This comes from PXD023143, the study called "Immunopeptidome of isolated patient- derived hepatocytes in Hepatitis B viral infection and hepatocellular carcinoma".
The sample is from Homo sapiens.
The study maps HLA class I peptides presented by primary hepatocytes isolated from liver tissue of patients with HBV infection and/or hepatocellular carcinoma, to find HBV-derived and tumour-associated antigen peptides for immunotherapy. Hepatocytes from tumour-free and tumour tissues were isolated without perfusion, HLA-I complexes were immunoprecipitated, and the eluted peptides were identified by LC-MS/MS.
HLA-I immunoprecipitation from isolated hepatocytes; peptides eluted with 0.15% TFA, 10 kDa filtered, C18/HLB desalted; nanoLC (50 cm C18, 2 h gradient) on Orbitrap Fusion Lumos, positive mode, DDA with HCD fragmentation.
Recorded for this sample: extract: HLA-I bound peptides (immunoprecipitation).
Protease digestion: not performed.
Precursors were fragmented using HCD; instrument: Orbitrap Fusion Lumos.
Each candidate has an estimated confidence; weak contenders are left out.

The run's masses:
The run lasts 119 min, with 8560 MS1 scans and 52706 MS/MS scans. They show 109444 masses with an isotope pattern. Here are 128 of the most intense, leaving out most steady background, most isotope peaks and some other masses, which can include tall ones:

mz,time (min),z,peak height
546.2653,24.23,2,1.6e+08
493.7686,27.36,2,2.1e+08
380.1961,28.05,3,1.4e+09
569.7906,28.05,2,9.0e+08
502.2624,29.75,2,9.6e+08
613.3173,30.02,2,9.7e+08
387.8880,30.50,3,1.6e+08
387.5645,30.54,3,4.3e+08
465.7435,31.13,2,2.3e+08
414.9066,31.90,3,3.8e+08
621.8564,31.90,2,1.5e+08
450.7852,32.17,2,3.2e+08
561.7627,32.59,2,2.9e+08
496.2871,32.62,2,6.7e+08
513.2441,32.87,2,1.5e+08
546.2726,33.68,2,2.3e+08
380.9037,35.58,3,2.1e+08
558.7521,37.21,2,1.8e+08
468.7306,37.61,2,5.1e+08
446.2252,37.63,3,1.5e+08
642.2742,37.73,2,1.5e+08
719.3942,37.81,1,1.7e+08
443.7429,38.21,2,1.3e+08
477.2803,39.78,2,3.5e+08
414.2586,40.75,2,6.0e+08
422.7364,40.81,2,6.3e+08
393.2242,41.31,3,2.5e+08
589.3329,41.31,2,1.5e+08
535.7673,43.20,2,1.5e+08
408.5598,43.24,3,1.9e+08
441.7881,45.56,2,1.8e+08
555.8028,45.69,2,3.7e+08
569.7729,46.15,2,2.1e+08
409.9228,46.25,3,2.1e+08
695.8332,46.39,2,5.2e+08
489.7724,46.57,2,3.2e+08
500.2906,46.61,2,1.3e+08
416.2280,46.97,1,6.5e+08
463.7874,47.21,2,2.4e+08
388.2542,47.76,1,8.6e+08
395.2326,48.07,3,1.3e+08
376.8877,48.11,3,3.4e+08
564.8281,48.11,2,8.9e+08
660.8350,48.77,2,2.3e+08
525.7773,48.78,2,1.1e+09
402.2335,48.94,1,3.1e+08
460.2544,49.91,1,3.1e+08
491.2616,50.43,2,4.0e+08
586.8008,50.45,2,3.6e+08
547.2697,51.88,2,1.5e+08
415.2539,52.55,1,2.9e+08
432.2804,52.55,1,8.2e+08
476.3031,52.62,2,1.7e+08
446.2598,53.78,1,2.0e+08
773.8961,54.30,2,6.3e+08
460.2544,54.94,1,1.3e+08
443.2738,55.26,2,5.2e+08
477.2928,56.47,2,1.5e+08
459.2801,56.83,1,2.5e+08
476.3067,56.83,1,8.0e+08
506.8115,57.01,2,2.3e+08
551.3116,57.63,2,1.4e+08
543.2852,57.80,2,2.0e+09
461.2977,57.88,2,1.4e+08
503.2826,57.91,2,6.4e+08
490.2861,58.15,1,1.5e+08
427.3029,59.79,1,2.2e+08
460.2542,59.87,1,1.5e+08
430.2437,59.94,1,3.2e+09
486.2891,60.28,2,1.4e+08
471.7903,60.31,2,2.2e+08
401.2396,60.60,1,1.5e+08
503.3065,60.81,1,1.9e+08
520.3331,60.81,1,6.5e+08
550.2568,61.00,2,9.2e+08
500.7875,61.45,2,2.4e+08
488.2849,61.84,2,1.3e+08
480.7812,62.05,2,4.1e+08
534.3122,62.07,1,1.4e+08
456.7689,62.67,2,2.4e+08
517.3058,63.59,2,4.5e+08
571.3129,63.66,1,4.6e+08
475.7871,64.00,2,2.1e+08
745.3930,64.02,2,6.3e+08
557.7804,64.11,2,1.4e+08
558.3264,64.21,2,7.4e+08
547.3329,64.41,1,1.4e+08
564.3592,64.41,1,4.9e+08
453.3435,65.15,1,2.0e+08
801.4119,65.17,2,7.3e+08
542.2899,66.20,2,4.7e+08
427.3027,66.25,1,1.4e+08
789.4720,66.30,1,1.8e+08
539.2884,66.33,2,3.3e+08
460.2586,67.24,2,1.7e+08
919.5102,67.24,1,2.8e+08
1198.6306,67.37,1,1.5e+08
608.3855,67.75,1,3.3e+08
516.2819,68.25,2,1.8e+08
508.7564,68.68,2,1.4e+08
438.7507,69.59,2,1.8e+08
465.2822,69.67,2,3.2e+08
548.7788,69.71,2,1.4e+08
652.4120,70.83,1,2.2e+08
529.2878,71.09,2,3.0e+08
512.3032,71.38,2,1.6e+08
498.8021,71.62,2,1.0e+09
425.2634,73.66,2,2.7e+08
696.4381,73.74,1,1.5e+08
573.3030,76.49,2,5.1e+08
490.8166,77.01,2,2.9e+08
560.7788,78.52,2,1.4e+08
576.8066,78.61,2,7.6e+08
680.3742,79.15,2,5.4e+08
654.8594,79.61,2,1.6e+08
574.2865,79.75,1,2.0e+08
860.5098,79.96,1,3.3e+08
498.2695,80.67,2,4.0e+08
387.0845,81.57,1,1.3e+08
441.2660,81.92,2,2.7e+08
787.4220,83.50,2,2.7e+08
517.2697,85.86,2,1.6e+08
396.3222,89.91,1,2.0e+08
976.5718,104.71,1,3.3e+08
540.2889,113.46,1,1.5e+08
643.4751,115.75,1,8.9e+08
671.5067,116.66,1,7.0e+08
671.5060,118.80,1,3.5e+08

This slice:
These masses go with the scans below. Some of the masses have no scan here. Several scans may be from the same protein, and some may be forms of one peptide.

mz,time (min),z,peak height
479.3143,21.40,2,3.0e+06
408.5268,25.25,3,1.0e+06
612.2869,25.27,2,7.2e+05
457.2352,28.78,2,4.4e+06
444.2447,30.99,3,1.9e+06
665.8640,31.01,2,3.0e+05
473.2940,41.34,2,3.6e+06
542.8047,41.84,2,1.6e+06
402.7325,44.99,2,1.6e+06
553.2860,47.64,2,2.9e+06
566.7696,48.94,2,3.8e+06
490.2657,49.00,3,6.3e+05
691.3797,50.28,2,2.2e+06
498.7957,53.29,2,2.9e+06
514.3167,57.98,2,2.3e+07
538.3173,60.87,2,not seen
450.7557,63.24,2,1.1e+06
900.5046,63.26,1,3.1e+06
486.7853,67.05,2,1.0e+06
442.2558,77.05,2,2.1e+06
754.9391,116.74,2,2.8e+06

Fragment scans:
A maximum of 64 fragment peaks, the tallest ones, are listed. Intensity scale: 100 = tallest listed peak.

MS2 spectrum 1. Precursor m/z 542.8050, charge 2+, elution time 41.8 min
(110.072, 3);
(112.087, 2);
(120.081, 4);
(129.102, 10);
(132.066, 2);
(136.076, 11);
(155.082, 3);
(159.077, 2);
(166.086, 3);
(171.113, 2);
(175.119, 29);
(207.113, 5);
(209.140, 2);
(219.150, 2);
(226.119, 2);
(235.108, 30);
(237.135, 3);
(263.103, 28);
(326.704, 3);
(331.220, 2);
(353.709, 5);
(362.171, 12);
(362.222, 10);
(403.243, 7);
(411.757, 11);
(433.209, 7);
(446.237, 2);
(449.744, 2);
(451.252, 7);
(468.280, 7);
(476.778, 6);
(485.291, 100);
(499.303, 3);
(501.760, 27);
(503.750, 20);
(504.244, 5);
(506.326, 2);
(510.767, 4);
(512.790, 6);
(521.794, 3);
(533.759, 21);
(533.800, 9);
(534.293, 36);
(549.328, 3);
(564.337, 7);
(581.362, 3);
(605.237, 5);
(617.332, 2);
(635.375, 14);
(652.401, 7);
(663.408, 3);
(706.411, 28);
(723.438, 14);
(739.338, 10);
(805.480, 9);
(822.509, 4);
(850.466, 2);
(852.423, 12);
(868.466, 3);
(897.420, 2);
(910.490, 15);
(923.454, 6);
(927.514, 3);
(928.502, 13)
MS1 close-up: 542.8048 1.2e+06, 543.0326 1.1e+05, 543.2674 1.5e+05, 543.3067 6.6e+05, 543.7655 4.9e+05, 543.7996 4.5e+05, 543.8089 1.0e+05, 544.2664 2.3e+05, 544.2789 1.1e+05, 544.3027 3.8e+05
Best hit: DFVAALHRR
Conf.: confident
From: Atrial natriuretic peptide receptor 1 (NPR1, P16066)
Peak assignments: 110.072 = imm H, 112.087 = imm R-NH3, 120.081 = imm F, 171.113 = internal-VA, 175.119 = y1, 235.108 = a2, 263.103 = b2, 326.704 = y5 2+, 331.220 = y2, 353.709 = y6-NH3 2+, 362.171 = b3, 362.222 = y6 2+, 403.243 = y7-NH3 2+, 411.757 = y7 2+, 433.209 = b4, 451.252 = y3-NH3, 468.280 = y3, 476.778 = y8-NH3 2+, 485.291 = y8 2+, 504.244 = b5, 533.800 = parent-H2O 2+, 534.293 = parent-NH3 2+, 564.337 = y4-NH3, 581.362 = y4, 617.332 = b6, 635.375 = y5-NH3, 652.401 = y5, 706.411 = y6-NH3, 723.438 = y6, 805.480 = y7-NH3, 822.509 = y7, 910.490 = b8

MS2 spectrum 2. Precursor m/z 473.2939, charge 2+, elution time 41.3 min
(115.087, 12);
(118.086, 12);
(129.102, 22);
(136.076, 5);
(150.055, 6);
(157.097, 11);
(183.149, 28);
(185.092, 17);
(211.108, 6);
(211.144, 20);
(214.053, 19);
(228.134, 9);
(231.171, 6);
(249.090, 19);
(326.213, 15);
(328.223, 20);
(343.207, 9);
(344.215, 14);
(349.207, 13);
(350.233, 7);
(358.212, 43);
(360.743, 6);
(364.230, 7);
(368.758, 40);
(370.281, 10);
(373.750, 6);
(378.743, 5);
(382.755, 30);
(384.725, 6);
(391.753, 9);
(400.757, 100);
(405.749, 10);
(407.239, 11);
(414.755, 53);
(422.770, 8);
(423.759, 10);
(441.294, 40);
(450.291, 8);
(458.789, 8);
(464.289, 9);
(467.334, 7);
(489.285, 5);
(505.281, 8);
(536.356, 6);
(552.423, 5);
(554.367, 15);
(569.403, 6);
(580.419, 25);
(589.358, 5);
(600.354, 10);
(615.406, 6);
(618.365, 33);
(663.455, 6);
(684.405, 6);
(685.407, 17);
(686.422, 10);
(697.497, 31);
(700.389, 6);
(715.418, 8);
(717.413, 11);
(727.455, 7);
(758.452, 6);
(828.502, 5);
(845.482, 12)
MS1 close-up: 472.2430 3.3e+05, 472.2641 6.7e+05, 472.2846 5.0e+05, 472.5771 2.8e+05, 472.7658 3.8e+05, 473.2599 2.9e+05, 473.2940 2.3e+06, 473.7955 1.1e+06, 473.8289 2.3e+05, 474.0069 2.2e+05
Best hit: TM[Oxidation]KKLPIV
Conf.: confident
From: Ubiquitin carboxyl-terminal hydrolase 51 (USP51, Q70EK9) (or a close relative)
Peak assignments: 118.086 = y1, 185.092 = b2-CH4SO, 231.171 = y2, 249.090 = b2, 328.223 = y3, 349.207 = b6-H2O 2+, 358.212 = b6 2+, 370.281 = internal-KKL, 405.749 = b7-H2O 2+, 414.755 = b7 2+, 422.770 = y7 2+, 441.294 = parent-CH4SO 2+, 464.289 = parent-H2O 2+, 467.334 = internal-KKLP, 505.281 = b4, 554.367 = b5-CH4SO, 569.403 = y5, 600.354 = b5-H2O, 618.365 = b5, 697.497 = y6, 715.418 = b6, 828.502 = b7

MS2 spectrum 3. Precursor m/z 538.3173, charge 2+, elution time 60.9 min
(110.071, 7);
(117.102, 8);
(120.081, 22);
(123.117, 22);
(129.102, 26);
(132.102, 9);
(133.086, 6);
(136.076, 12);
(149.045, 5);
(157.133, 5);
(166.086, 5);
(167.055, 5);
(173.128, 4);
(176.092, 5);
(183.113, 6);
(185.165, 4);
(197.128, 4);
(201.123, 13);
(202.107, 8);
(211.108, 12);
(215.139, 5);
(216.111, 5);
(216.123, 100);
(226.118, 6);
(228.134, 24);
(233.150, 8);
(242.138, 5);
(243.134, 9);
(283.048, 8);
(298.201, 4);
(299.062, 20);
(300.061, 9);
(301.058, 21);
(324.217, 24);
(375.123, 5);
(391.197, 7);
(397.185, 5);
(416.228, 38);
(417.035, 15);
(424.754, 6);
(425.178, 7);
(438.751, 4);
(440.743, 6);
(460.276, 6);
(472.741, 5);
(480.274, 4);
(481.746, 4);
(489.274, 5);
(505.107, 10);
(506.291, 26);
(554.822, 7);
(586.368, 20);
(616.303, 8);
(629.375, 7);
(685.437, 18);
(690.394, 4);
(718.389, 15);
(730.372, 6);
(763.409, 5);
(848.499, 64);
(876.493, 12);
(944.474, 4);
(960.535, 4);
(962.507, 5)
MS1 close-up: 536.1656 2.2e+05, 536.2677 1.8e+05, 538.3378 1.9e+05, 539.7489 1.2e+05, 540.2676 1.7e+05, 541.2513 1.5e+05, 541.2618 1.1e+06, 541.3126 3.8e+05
Best hit: VQYVALRNI
Conf.: confident
From: AP-2 complex subunit beta (AP2B1, P63010)
Peak assignments: 132.102 = y1, 136.076 = imm Y, 211.108 = b2-NH3, 228.134 = b2, 391.197 = b3, 424.754 = y7 2+, 480.274 = y8-NH3 2+, 586.368 = y5, 685.437 = y6, 848.499 = y7

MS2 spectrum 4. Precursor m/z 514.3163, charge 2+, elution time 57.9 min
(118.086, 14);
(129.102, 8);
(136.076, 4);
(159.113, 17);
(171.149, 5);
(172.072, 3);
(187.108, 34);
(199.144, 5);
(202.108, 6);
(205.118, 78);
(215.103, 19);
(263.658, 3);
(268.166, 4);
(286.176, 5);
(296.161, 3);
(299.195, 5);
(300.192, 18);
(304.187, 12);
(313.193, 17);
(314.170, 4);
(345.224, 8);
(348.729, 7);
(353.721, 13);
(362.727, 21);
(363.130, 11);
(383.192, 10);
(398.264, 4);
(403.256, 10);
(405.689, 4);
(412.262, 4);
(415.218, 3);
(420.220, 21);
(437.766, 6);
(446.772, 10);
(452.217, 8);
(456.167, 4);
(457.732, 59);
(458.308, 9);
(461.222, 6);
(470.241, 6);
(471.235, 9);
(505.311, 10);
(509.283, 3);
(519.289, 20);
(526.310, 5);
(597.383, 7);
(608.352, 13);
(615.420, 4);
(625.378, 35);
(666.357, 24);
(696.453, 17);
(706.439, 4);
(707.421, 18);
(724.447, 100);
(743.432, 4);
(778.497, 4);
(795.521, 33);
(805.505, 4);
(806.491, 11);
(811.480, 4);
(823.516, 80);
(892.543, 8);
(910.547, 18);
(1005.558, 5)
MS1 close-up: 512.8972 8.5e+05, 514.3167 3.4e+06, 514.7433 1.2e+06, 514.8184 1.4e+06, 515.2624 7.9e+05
Best hit: QQRLVVVSV
Conf.: confident
From: Cytosolic iron-sulfur assembly component 3 (CIAO3, Q9H6Q4)
Peak assignments: 118.086 = y1, 171.149 = internal-VV-CO, 187.108 = y2-H2O, 199.144 = internal-VV, 205.118 = y2, 263.658 = b4 2+, 286.176 = y3-H2O, 304.187 = y3, 313.193 = b5 2+, 353.721 = b6-H2O 2+, 362.727 = b6 2+, 403.256 = y4, 412.262 = b7 2+, 446.772 = b8-H2O 2+, 505.311 = parent-H2O 2+, 509.283 = b4-NH3, 526.310 = b4, 597.383 = a5, 608.352 = b5-NH3, 625.378 = b5, 696.453 = a6, 706.439 = b6-H2O, 707.421 = b6-NH3, 724.447 = b6, 795.521 = a7, 805.505 = b7-H2O, 806.491 = b7-NH3, 823.516 = b7, 892.543 = b8-H2O, 910.547 = b8

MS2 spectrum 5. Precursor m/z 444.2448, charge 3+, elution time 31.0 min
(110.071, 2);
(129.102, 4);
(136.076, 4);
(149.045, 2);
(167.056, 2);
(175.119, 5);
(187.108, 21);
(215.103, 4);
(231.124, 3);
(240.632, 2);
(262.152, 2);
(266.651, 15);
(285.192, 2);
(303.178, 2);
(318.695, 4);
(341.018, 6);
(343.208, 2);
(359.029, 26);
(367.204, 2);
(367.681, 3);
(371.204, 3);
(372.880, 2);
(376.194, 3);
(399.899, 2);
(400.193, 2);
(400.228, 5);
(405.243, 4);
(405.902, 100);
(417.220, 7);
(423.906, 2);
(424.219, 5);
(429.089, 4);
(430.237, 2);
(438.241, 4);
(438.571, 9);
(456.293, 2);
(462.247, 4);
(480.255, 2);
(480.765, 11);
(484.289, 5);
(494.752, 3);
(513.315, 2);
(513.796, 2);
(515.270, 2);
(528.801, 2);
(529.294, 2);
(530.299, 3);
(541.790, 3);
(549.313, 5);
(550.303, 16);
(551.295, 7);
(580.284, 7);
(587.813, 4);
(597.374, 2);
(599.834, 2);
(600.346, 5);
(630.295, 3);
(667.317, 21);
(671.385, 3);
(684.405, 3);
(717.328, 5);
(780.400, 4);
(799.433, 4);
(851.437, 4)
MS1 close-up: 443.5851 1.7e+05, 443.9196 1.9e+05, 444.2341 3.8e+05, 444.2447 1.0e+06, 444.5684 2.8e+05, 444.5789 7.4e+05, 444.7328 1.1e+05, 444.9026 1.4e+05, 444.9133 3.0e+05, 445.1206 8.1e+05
Best hit: DVRIISDRNSR
Conf.: confident
From: Probable RNA-binding protein 23 (RBM23, Q86U06)
Peak assignments: 175.119 = y1, 187.108 = a2, 215.103 = b2, 262.152 = y2, 266.651 = y4 2+, 343.208 = a3, 367.681 = y6 2+, 371.204 = b3, 372.880 = y9 3+, 376.194 = y3, 405.902 = y10 3+, 424.219 = y7 2+, 438.241 = parent-H2O 3+, 438.571 = parent-NH3 3+, 456.293 = a4, 480.765 = y8 2+, 484.289 = b4, 515.270 = y4-NH3, 550.303 = y9-NH3 2+, 597.374 = b5, 599.834 = y10-NH3 2+, 630.295 = y5-NH3, 684.405 = b6, 717.328 = y6-NH3, 799.433 = b7

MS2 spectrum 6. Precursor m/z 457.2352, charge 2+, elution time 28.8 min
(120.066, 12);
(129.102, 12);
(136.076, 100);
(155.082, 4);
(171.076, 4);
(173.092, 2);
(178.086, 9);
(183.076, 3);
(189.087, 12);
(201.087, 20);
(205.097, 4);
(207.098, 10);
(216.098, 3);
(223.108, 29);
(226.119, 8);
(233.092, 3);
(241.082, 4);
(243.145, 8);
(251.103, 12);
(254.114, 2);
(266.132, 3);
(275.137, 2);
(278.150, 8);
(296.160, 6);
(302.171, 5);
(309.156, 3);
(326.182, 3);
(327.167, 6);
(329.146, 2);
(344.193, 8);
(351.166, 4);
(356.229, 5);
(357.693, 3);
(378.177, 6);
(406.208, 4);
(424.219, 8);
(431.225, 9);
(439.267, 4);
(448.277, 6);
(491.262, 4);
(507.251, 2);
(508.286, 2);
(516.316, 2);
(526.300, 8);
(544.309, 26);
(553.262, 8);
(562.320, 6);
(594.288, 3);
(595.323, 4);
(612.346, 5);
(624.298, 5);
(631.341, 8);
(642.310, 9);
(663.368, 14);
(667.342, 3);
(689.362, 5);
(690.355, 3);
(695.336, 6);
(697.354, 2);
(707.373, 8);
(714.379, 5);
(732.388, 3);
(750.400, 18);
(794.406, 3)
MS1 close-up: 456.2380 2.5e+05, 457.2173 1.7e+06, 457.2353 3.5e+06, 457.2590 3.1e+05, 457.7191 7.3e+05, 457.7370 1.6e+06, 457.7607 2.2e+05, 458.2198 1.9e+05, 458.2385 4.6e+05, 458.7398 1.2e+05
Best hit: YSTNKIST
Conf.: confident
From: Interleukin-33 (IL33, O95760)
Peak assignments: 120.066 = y1, 136.076 = imm Y, 189.087 = y2-H2O, 207.098 = y2, 216.098 = internal-TN, 223.108 = a2, 233.092 = b2-H2O, 243.145 = internal-NK, 251.103 = b2, 302.171 = y3-H2O, 326.182 = internal-TNK-H2O, 344.193 = internal-TNK, 356.229 = internal-NKI, 431.225 = internal-STNK, 448.277 = y4, 544.309 = y5-H2O, 562.320 = y5, 594.288 = b5, 663.368 = y6, 689.362 = b6-H2O, 707.373 = b6, 732.388 = y7-H2O, 750.400 = y7, 794.406 = b7

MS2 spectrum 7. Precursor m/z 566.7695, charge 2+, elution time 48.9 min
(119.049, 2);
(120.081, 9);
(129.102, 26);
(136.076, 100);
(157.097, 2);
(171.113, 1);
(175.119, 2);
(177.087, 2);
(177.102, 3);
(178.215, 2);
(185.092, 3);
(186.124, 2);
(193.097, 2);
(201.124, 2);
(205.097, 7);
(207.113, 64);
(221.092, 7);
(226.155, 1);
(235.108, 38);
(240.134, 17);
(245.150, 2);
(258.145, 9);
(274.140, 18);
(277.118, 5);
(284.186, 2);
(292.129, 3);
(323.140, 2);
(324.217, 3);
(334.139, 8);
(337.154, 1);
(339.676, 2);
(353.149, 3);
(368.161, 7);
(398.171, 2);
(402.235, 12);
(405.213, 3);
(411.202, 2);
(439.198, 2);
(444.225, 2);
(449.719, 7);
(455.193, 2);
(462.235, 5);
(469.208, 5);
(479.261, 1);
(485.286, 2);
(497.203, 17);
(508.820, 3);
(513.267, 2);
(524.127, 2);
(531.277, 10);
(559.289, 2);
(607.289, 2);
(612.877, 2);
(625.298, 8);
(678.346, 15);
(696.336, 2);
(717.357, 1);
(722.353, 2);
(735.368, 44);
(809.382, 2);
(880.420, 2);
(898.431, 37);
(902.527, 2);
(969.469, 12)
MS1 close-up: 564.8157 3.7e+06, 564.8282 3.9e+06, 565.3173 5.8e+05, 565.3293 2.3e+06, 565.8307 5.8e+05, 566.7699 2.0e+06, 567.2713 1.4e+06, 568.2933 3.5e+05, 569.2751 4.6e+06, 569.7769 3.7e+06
Best hit: YAYGFEKPSA
Conf.: confident
From: Eukaryotic initiation factor 4A-I (EIF4A1, P60842) (or a close relative)
Peak assignments: 120.081 = imm F, 136.076 = imm Y, 157.097 = internal-PS-CO, 177.087 = y2, 177.102 = internal-GF-CO, 185.092 = internal-PS, 193.097 = internal-YG-CO, 205.097 = internal-GF, 207.113 = a2, 221.092 = internal-YG, 226.155 = internal-KP, 235.108 = b2, 240.134 = internal-EK-H2O, 258.145 = internal-EK, 274.140 = y3, 277.118 = internal-FE, 292.129 = internal-AYG, 334.139 = internal-GFE, 339.676 = y6 2+, 368.161 = internal-YGF, 398.171 = b3, 402.235 = y4, 405.213 = internal-FEK, 439.198 = internal-AYGF, 449.719 = y8 2+, 455.193 = b4, 462.235 = internal-GFEK, 497.203 = internal-YGFE, 513.267 = y5-H2O, 531.277 = y5, 678.346 = y6, 717.357 = y7-H2O, 735.368 = y7, 880.420 = y8-H2O, 898.431 = y8, 969.469 = y9

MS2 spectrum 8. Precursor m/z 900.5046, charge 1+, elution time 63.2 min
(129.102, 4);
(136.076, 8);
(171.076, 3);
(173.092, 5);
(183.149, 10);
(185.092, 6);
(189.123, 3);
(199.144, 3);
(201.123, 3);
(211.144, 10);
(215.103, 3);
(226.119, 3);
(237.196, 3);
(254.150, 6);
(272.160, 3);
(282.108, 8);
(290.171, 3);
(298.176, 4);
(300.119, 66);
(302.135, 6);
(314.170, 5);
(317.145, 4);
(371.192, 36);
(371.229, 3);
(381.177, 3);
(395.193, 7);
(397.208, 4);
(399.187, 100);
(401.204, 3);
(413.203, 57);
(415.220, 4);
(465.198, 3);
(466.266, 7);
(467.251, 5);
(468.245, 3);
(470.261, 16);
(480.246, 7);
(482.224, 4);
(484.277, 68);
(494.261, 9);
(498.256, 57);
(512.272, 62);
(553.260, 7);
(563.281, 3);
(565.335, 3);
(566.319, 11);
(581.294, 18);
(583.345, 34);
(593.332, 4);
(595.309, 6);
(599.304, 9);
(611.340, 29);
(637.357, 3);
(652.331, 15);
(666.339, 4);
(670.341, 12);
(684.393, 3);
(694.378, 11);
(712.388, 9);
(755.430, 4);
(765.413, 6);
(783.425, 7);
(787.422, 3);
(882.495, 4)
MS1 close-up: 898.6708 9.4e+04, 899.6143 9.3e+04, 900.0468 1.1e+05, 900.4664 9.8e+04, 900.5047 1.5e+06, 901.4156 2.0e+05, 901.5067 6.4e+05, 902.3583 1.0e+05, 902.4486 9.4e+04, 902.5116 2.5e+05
Best hit: LPSDVVTAV
Conf.: confident
From: Ornithine aminotransferase, mitochondrial (OAT, P04181)
Peak assignments: 183.149 = a2, 189.123 = y2, 211.144 = b2, 272.160 = y3-H2O, 282.108 = internal-PSD-H2O, 290.171 = y3, 298.176 = b3, 300.119 = internal-PSD, 302.135 = internal-SDV, 314.170 = internal-DVV, 371.229 = y4-H2O, 395.193 = b4-H2O, 399.187 = internal-PSDV, 401.204 = internal-SDVV, 413.203 = b4, 415.220 = internal-DVVT, 484.277 = a5, 494.261 = b5-H2O, 498.256 = internal-PSDVV, 512.272 = b5, 583.345 = a6, 593.332 = b6-H2O, 599.304 = internal-PSDVVT, 611.340 = b6, 684.393 = a7, 694.378 = b7-H2O, 712.388 = b7, 755.430 = a8, 765.413 = b8-H2O, 783.425 = b8, 787.422 = y8, 882.495 = parent-H2O

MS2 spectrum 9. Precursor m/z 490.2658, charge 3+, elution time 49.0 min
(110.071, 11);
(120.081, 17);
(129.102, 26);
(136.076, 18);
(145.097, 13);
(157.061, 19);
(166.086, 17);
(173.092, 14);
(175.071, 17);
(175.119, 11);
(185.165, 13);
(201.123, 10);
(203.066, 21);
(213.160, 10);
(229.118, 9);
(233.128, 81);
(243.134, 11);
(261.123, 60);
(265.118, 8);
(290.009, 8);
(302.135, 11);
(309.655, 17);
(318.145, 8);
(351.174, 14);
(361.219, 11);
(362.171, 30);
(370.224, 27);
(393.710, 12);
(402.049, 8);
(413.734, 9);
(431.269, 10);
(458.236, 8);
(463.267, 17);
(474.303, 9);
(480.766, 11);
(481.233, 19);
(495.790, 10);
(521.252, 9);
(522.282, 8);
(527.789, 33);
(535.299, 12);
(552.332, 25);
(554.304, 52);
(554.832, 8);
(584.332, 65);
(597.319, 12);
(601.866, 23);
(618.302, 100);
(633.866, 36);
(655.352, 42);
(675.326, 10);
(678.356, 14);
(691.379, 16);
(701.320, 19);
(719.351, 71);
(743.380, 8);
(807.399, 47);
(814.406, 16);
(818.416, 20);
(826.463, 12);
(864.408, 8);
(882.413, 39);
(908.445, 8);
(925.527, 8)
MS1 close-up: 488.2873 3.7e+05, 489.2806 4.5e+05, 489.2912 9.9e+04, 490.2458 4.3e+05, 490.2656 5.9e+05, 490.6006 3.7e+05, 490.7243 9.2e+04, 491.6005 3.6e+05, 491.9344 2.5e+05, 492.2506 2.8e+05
Best hit: SDVLEVTKKFM[Oxidation]R
Conf.: confident
From: Eukaryotic initiation factor 4A-I (EIF4A1, P60842)
Peak assignments: 120.081 = imm F, 175.071 = a2, 175.119 = y1, 203.066 = b2, 302.135 = b3, 413.734 = y6 2+, 431.269 = y7-CH4SO 2+, 463.267 = y7 2+, 495.790 = y8-CH4SO 2+, 527.789 = y8 2+, 552.332 = y9-CH4SO 2+, 584.332 = y9 2+, 597.319 = y4, 601.866 = y10-CH4SO 2+, 633.866 = y10 2+, 691.379 = y11 2+, 826.463 = y6, 925.527 = y7

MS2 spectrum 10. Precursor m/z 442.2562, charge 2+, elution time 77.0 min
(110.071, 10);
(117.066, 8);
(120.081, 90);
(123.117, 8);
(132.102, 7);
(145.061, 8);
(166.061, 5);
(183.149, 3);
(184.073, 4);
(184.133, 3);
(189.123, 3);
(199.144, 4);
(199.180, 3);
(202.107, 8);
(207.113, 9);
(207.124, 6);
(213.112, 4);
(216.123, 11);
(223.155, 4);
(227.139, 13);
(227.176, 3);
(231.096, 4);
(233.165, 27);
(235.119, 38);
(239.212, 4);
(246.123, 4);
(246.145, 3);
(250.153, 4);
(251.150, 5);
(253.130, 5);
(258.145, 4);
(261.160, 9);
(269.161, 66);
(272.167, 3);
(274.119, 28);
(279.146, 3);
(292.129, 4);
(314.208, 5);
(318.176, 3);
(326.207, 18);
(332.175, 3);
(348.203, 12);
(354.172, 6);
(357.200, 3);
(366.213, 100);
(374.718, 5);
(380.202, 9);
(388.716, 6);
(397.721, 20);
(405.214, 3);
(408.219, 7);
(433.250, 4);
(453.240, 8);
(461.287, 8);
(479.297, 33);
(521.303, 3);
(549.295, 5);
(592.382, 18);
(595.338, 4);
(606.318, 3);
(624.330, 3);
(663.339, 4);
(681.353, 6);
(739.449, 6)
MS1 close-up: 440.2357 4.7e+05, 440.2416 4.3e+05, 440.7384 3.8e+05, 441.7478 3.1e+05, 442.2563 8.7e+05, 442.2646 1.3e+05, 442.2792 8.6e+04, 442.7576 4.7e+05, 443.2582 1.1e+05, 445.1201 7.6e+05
Best hit: GSFILPHI
Conf.: confident
From: Cytosolic iron-sulfur assembly component 3 (CIAO3, Q9H6Q4)
Peak assignments: 110.071 = imm H, 117.066 = a2, 120.081 = imm F, 132.102 = y1, 145.061 = b2, 199.180 = internal-IL-CO, 207.124 = internal-PH-CO, 227.176 = internal-IL, 233.165 = internal-FI-CO, 235.119 = internal-PH, 251.150 = y2-H2O, 261.160 = internal-FI, 269.161 = y2, 274.119 = b3-H2O, 292.129 = b3, 348.203 = y3-H2O, 366.213 = y3, 405.214 = b4, 433.250 = parent-H2O 2+, 461.287 = y4-H2O, 479.297 = y4, 592.382 = y5, 739.449 = y6

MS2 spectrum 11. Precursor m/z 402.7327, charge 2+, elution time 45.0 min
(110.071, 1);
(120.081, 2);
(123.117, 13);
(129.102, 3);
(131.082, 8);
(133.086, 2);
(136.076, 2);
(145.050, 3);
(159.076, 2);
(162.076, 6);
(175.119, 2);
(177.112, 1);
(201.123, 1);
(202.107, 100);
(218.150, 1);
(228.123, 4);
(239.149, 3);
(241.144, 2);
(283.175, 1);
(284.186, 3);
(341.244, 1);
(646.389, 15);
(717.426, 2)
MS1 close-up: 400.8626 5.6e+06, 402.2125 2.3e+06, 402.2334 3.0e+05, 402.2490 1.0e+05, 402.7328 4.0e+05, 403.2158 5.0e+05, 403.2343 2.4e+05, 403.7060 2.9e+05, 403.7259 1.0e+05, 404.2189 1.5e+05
Best hit: SAGSRLTL
Conf.: leaning
From: Atrial natriuretic peptide receptor 1 (NPR1, P16066), if the peptide is right
Peak assignments: 131.082 = a2, 159.076 = b2, 646.389 = y6, 717.426 = y7

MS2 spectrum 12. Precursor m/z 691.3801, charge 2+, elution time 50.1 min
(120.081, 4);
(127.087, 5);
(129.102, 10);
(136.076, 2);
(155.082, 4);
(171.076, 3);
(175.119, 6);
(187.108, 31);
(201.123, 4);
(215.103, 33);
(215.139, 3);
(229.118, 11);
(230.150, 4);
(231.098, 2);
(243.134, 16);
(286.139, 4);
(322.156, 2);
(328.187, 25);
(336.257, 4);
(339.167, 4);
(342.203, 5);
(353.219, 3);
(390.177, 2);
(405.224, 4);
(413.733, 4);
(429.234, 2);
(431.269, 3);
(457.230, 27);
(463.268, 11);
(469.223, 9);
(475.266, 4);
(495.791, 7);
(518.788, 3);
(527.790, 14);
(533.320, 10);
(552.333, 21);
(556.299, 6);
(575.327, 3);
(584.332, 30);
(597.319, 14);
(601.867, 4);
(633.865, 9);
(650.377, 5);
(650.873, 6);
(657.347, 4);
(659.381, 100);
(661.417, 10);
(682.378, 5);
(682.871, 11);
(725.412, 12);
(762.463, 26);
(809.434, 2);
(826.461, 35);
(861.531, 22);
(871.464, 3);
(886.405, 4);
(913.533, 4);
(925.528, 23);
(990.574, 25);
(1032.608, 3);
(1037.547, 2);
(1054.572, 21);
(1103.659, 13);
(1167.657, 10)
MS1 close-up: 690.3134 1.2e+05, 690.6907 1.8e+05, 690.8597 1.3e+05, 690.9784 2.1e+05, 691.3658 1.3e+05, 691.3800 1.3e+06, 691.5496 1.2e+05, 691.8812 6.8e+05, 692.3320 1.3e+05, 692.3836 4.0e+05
Compared with scan 9, this peptide measures about 87.03 Da lighter. Shared peaks include that scan's y4, y6, y6 2+, y7, y7 2+, y8 2+, y9 2+ and y10 2+. Shifted by that mass: that scan's b3 to 215.103 (b2 here).
Best hit: DVLEVTKKFM[Oxidation]R
Conf.: confident
From: Eukaryotic initiation factor 4A-I (EIF4A1, P60842) (or a close relative)
Peak assignments: 120.081 = imm F, 175.119 = y1, 187.108 = a2, 201.123 = internal-VT, 215.103 = b2, 215.139 = internal-LE-CO, 229.118 = internal-EV, 230.150 = internal-TK, 243.134 = internal-LE, 322.156 = y2, 328.187 = b3, 342.203 = internal-VLE, 405.224 = y6-NH3 2+, 413.733 = y6 2+, 429.234 = a4, 431.269 = y7-CH4SO 2+, 457.230 = b4, 463.268 = y7 2+, 469.223 = y3, 495.791 = y8-CH4SO 2+, 518.788 = y8-H2O 2+, 527.790 = y8 2+, 533.320 = y4-CH4SO, 552.333 = y9-CH4SO 2+, 556.299 = b5, 575.327 = y9-H2O 2+, 584.332 = y9 2+, 597.319 = y4, 601.867 = y10-CH4SO 2+, 633.865 = y10 2+, 657.347 = b6, 659.381 = parent-CH4SO 2+, 661.417 = y5-CH4SO, 682.378 = parent-H2O 2+, 682.871 = parent-NH3 2+, 725.412 = y5, 762.463 = y6-CH4SO, 809.434 = y6-NH3, 826.461 = y6, 861.531 = y7-CH4SO, 913.533 = b8, 925.528 = y7, 990.574 = y8-CH4SO, 1037.547 = y8-NH3, 1054.572 = y8, 1103.659 = y9-CH4SO, 1167.657 = y9

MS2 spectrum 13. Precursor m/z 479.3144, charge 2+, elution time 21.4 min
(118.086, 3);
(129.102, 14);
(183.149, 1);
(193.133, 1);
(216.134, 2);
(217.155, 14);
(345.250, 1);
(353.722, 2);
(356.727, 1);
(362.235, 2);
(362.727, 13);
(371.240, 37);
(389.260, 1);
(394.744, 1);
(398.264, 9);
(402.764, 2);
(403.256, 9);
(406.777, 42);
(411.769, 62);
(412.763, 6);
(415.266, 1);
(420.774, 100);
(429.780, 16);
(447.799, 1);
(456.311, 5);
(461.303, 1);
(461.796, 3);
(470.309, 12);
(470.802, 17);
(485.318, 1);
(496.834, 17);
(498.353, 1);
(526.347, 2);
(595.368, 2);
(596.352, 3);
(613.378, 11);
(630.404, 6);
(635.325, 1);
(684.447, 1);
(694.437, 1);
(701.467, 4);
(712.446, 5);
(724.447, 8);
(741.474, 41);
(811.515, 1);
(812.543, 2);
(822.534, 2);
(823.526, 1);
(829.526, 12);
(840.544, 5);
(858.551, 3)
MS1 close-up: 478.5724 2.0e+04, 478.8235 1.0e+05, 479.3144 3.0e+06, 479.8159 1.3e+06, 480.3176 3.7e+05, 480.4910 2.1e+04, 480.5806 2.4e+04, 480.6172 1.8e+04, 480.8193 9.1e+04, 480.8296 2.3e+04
Best hit: KQRLSKVV
Conf.: confident
From: V-type proton ATPase subunit E 1 (ATP6V1E1, P36543)
Peak assignments: 118.086 = y1, 216.134 = internal-SK, 217.155 = y2, 345.250 = y3, 362.235 = b6-H2O 2+, 362.727 = b6-NH3 2+, 371.240 = b6 2+, 411.769 = b7-H2O 2+, 415.266 = y7 2+, 420.774 = b7 2+, 470.309 = parent-H2O 2+, 470.802 = parent-NH3 2+, 485.318 = internal-RLSK, 498.353 = a4, 526.347 = b4, 595.368 = b5-H2O, 596.352 = b5-NH3, 613.378 = b5, 684.447 = y6-NH3, 701.467 = y6, 724.447 = b6-NH3, 741.474 = b6, 811.515 = y7-H2O, 812.543 = a7, 822.534 = b7-H2O, 829.526 = y7, 840.544 = b7

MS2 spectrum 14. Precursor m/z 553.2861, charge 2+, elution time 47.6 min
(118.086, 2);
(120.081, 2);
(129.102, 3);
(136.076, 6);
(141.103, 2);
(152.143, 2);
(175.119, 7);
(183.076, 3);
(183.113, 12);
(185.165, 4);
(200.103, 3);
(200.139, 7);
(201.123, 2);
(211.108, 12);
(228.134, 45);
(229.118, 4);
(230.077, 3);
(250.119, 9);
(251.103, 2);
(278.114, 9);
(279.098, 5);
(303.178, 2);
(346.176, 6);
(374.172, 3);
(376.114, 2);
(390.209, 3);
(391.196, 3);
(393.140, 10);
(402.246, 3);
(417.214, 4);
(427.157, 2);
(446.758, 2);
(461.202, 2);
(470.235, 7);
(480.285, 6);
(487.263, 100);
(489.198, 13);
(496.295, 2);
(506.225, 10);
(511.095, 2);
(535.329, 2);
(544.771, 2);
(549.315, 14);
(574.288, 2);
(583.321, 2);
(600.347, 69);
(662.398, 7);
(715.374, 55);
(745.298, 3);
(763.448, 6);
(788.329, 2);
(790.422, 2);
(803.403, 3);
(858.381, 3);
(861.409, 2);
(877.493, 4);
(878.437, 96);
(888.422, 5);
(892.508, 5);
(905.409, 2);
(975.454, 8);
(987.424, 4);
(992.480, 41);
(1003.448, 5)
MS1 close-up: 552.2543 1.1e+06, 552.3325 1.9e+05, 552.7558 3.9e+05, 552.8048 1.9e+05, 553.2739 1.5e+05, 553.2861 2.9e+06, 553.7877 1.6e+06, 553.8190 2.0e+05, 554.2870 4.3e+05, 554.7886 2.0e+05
Best hit: INYDLPTNR
Conf.: confident
From: Eukaryotic initiation factor 4A-I (EIF4A1, P60842) (or a close relative)
Peak assignments: 136.076 = imm Y, 175.119 = y1, 200.139 = a2, 201.123 = internal-DL-CO, 211.108 = b2-NH3, 228.134 = b2, 229.118 = internal-DL, 250.119 = internal-NY-CO, 251.103 = internal-YD-CO, 278.114 = internal-NY, 279.098 = internal-YD, 374.172 = b3-NH3, 390.209 = y3, 391.196 = b3, 393.140 = internal-NYD, 470.235 = y4-NH3, 487.263 = y4, 489.198 = b4-NH3, 506.225 = b4, 544.771 = parent-NH3 2+, 583.321 = y5-NH3, 600.347 = y5, 715.374 = y6, 861.409 = y7-NH3, 878.437 = y7, 975.454 = y8-NH3, 992.480 = y8

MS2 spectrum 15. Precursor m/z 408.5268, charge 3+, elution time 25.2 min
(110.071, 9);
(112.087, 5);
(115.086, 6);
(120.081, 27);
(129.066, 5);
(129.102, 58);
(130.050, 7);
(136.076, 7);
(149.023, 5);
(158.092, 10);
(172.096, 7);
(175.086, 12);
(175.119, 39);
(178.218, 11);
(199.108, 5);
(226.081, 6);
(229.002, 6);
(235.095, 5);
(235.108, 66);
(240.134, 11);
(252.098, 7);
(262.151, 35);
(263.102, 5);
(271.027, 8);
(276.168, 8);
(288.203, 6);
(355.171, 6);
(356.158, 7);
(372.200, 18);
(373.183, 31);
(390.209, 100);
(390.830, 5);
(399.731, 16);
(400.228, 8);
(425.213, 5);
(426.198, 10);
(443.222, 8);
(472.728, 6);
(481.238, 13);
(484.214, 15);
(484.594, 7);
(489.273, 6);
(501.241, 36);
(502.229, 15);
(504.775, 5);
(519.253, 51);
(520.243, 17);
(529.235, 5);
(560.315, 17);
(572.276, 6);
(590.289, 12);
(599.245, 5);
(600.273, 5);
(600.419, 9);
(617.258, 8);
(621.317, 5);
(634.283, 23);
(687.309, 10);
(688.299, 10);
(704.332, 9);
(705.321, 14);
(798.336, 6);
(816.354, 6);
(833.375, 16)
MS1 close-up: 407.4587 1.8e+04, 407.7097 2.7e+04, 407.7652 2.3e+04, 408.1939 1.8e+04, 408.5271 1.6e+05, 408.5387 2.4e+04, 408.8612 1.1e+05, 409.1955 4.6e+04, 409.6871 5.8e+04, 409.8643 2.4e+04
Best hit: DFKENAEQSR
Conf.: confident
From: Antithrombin-III (SERPINC1, P01008)
Peak assignments: 112.087 = imm R-NH3, 120.081 = imm F, 158.092 = y1-NH3, 175.119 = y1, 235.108 = a2, 262.151 = y2, 263.102 = b2, 372.200 = y3-H2O, 373.183 = b3-H2O, 390.209 = y3, 443.222 = internal-KENA, 472.728 = y8-NH3 2+, 481.238 = y8 2+, 501.241 = y4-H2O, 502.229 = b4-H2O, 519.253 = y4, 520.243 = b4, 572.276 = y5-H2O, 590.289 = y5, 617.258 = b5-NH3, 634.283 = b5, 687.309 = b6-H2O, 688.299 = b6-NH3, 704.332 = y6, 705.321 = b6, 816.354 = b7-H2O, 833.375 = y7

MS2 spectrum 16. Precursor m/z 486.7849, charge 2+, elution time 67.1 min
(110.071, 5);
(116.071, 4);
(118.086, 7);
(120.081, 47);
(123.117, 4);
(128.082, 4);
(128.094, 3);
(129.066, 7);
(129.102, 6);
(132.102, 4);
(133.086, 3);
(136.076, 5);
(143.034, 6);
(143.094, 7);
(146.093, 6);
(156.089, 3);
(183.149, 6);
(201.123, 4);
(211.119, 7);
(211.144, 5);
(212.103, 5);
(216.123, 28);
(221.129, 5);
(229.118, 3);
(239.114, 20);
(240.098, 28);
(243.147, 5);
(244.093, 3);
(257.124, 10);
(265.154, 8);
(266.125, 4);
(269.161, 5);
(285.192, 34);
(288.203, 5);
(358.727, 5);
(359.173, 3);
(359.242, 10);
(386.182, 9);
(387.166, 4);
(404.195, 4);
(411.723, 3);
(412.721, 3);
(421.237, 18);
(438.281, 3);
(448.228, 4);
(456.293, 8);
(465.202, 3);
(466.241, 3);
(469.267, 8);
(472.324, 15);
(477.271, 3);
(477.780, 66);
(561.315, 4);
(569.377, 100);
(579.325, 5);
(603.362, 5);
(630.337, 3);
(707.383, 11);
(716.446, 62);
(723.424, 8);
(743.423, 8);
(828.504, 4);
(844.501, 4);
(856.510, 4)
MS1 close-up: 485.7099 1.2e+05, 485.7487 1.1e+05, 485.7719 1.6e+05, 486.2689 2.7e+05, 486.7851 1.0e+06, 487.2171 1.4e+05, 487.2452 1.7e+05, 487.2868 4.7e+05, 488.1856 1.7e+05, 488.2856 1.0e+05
Best hit: QQFPLARL
Conf.: confident
From: 5-taurinomethyluridine-[tRNA] synthase subunit MTO1, mitochondrial (MTO1, Q9Y2Z2)
Peak assignments: 120.081 = imm F, 132.102 = y1, 183.149 = internal-PL-CO, 211.144 = internal-PL, 239.114 = b2-H2O, 240.098 = b2-NH3, 257.124 = b2, 285.192 = y5 2+, 288.203 = y2, 358.727 = y6 2+, 359.242 = y3, 386.182 = b3-H2O, 387.166 = b3-NH3, 404.195 = b3, 412.721 = b7-NH3 2+, 421.237 = b7 2+, 438.281 = internal-PLAR, 472.324 = y4, 477.780 = parent-H2O 2+, 569.377 = y5, 716.446 = y6, 844.501 = y7

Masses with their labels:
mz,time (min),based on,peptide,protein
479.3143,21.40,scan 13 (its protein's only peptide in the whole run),KQRLSKVV,ATP6V1E1 (rests on one peptide)
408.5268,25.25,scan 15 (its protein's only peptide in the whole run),DFKENAEQSR,SERPINC1 (rests on one peptide)
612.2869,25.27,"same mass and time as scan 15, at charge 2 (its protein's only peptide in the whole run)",DFKENAEQSR,SERPINC1 (rests on one peptide)
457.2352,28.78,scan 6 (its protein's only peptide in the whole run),YSTNKIST,IL33 (rests on one peptide)
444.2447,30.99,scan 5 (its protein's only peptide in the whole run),DVRIISDRNSR,RBM23 (rests on one peptide)
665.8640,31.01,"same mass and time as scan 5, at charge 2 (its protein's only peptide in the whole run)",DVRIISDRNSR,RBM23 (rests on one peptide)
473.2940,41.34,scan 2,TM[Oxidation]KKLPIV,USP51 (or a close relative)
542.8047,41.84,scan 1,DFVAALHRR,NPR1
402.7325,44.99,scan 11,SAGSRLTL (uncertain),"NPR1, if the peptide is right"
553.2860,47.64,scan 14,INYDLPTNR,EIF4A1 (or a close relative)
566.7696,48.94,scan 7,YAYGFEKPSA,EIF4A1 (or a close relative)
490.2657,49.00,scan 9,SDVLEVTKKFM[Oxidation]R,EIF4A1
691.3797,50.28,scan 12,DVLEVTKKFM[Oxidation]R,EIF4A1 (or a close relative)
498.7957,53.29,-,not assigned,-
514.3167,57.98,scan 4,QQRLVVVSV,CIAO3
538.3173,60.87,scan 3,VQYVALRNI,AP2B1
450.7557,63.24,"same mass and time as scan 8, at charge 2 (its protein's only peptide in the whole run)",LPSDVVTAV,OAT (rests on one peptide)
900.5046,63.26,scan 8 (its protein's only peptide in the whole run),LPSDVVTAV,OAT (rests on one peptide)
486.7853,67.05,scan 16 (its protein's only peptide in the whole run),QQFPLARL,MTO1 (rests on one peptide)
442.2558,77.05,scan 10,GSFILPHI,CIAO3
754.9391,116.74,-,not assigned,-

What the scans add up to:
- Scans 4 and 10: 2 peptides of Cytosolic iron-sulfur assembly component 3 (CIAO3, Q9H6Q4). These scans cover residues 108-116 and 202-209 of its 476 residues.
- Scans 7, 9, 12 and 14: 4 peptides of Eukaryotic initiation factor 4A-I (EIF4A1, P60842). These scans cover residues 48-57, 218-229 and 345-353 of its 406 residues. 3 of the peptides could also come from a close relative.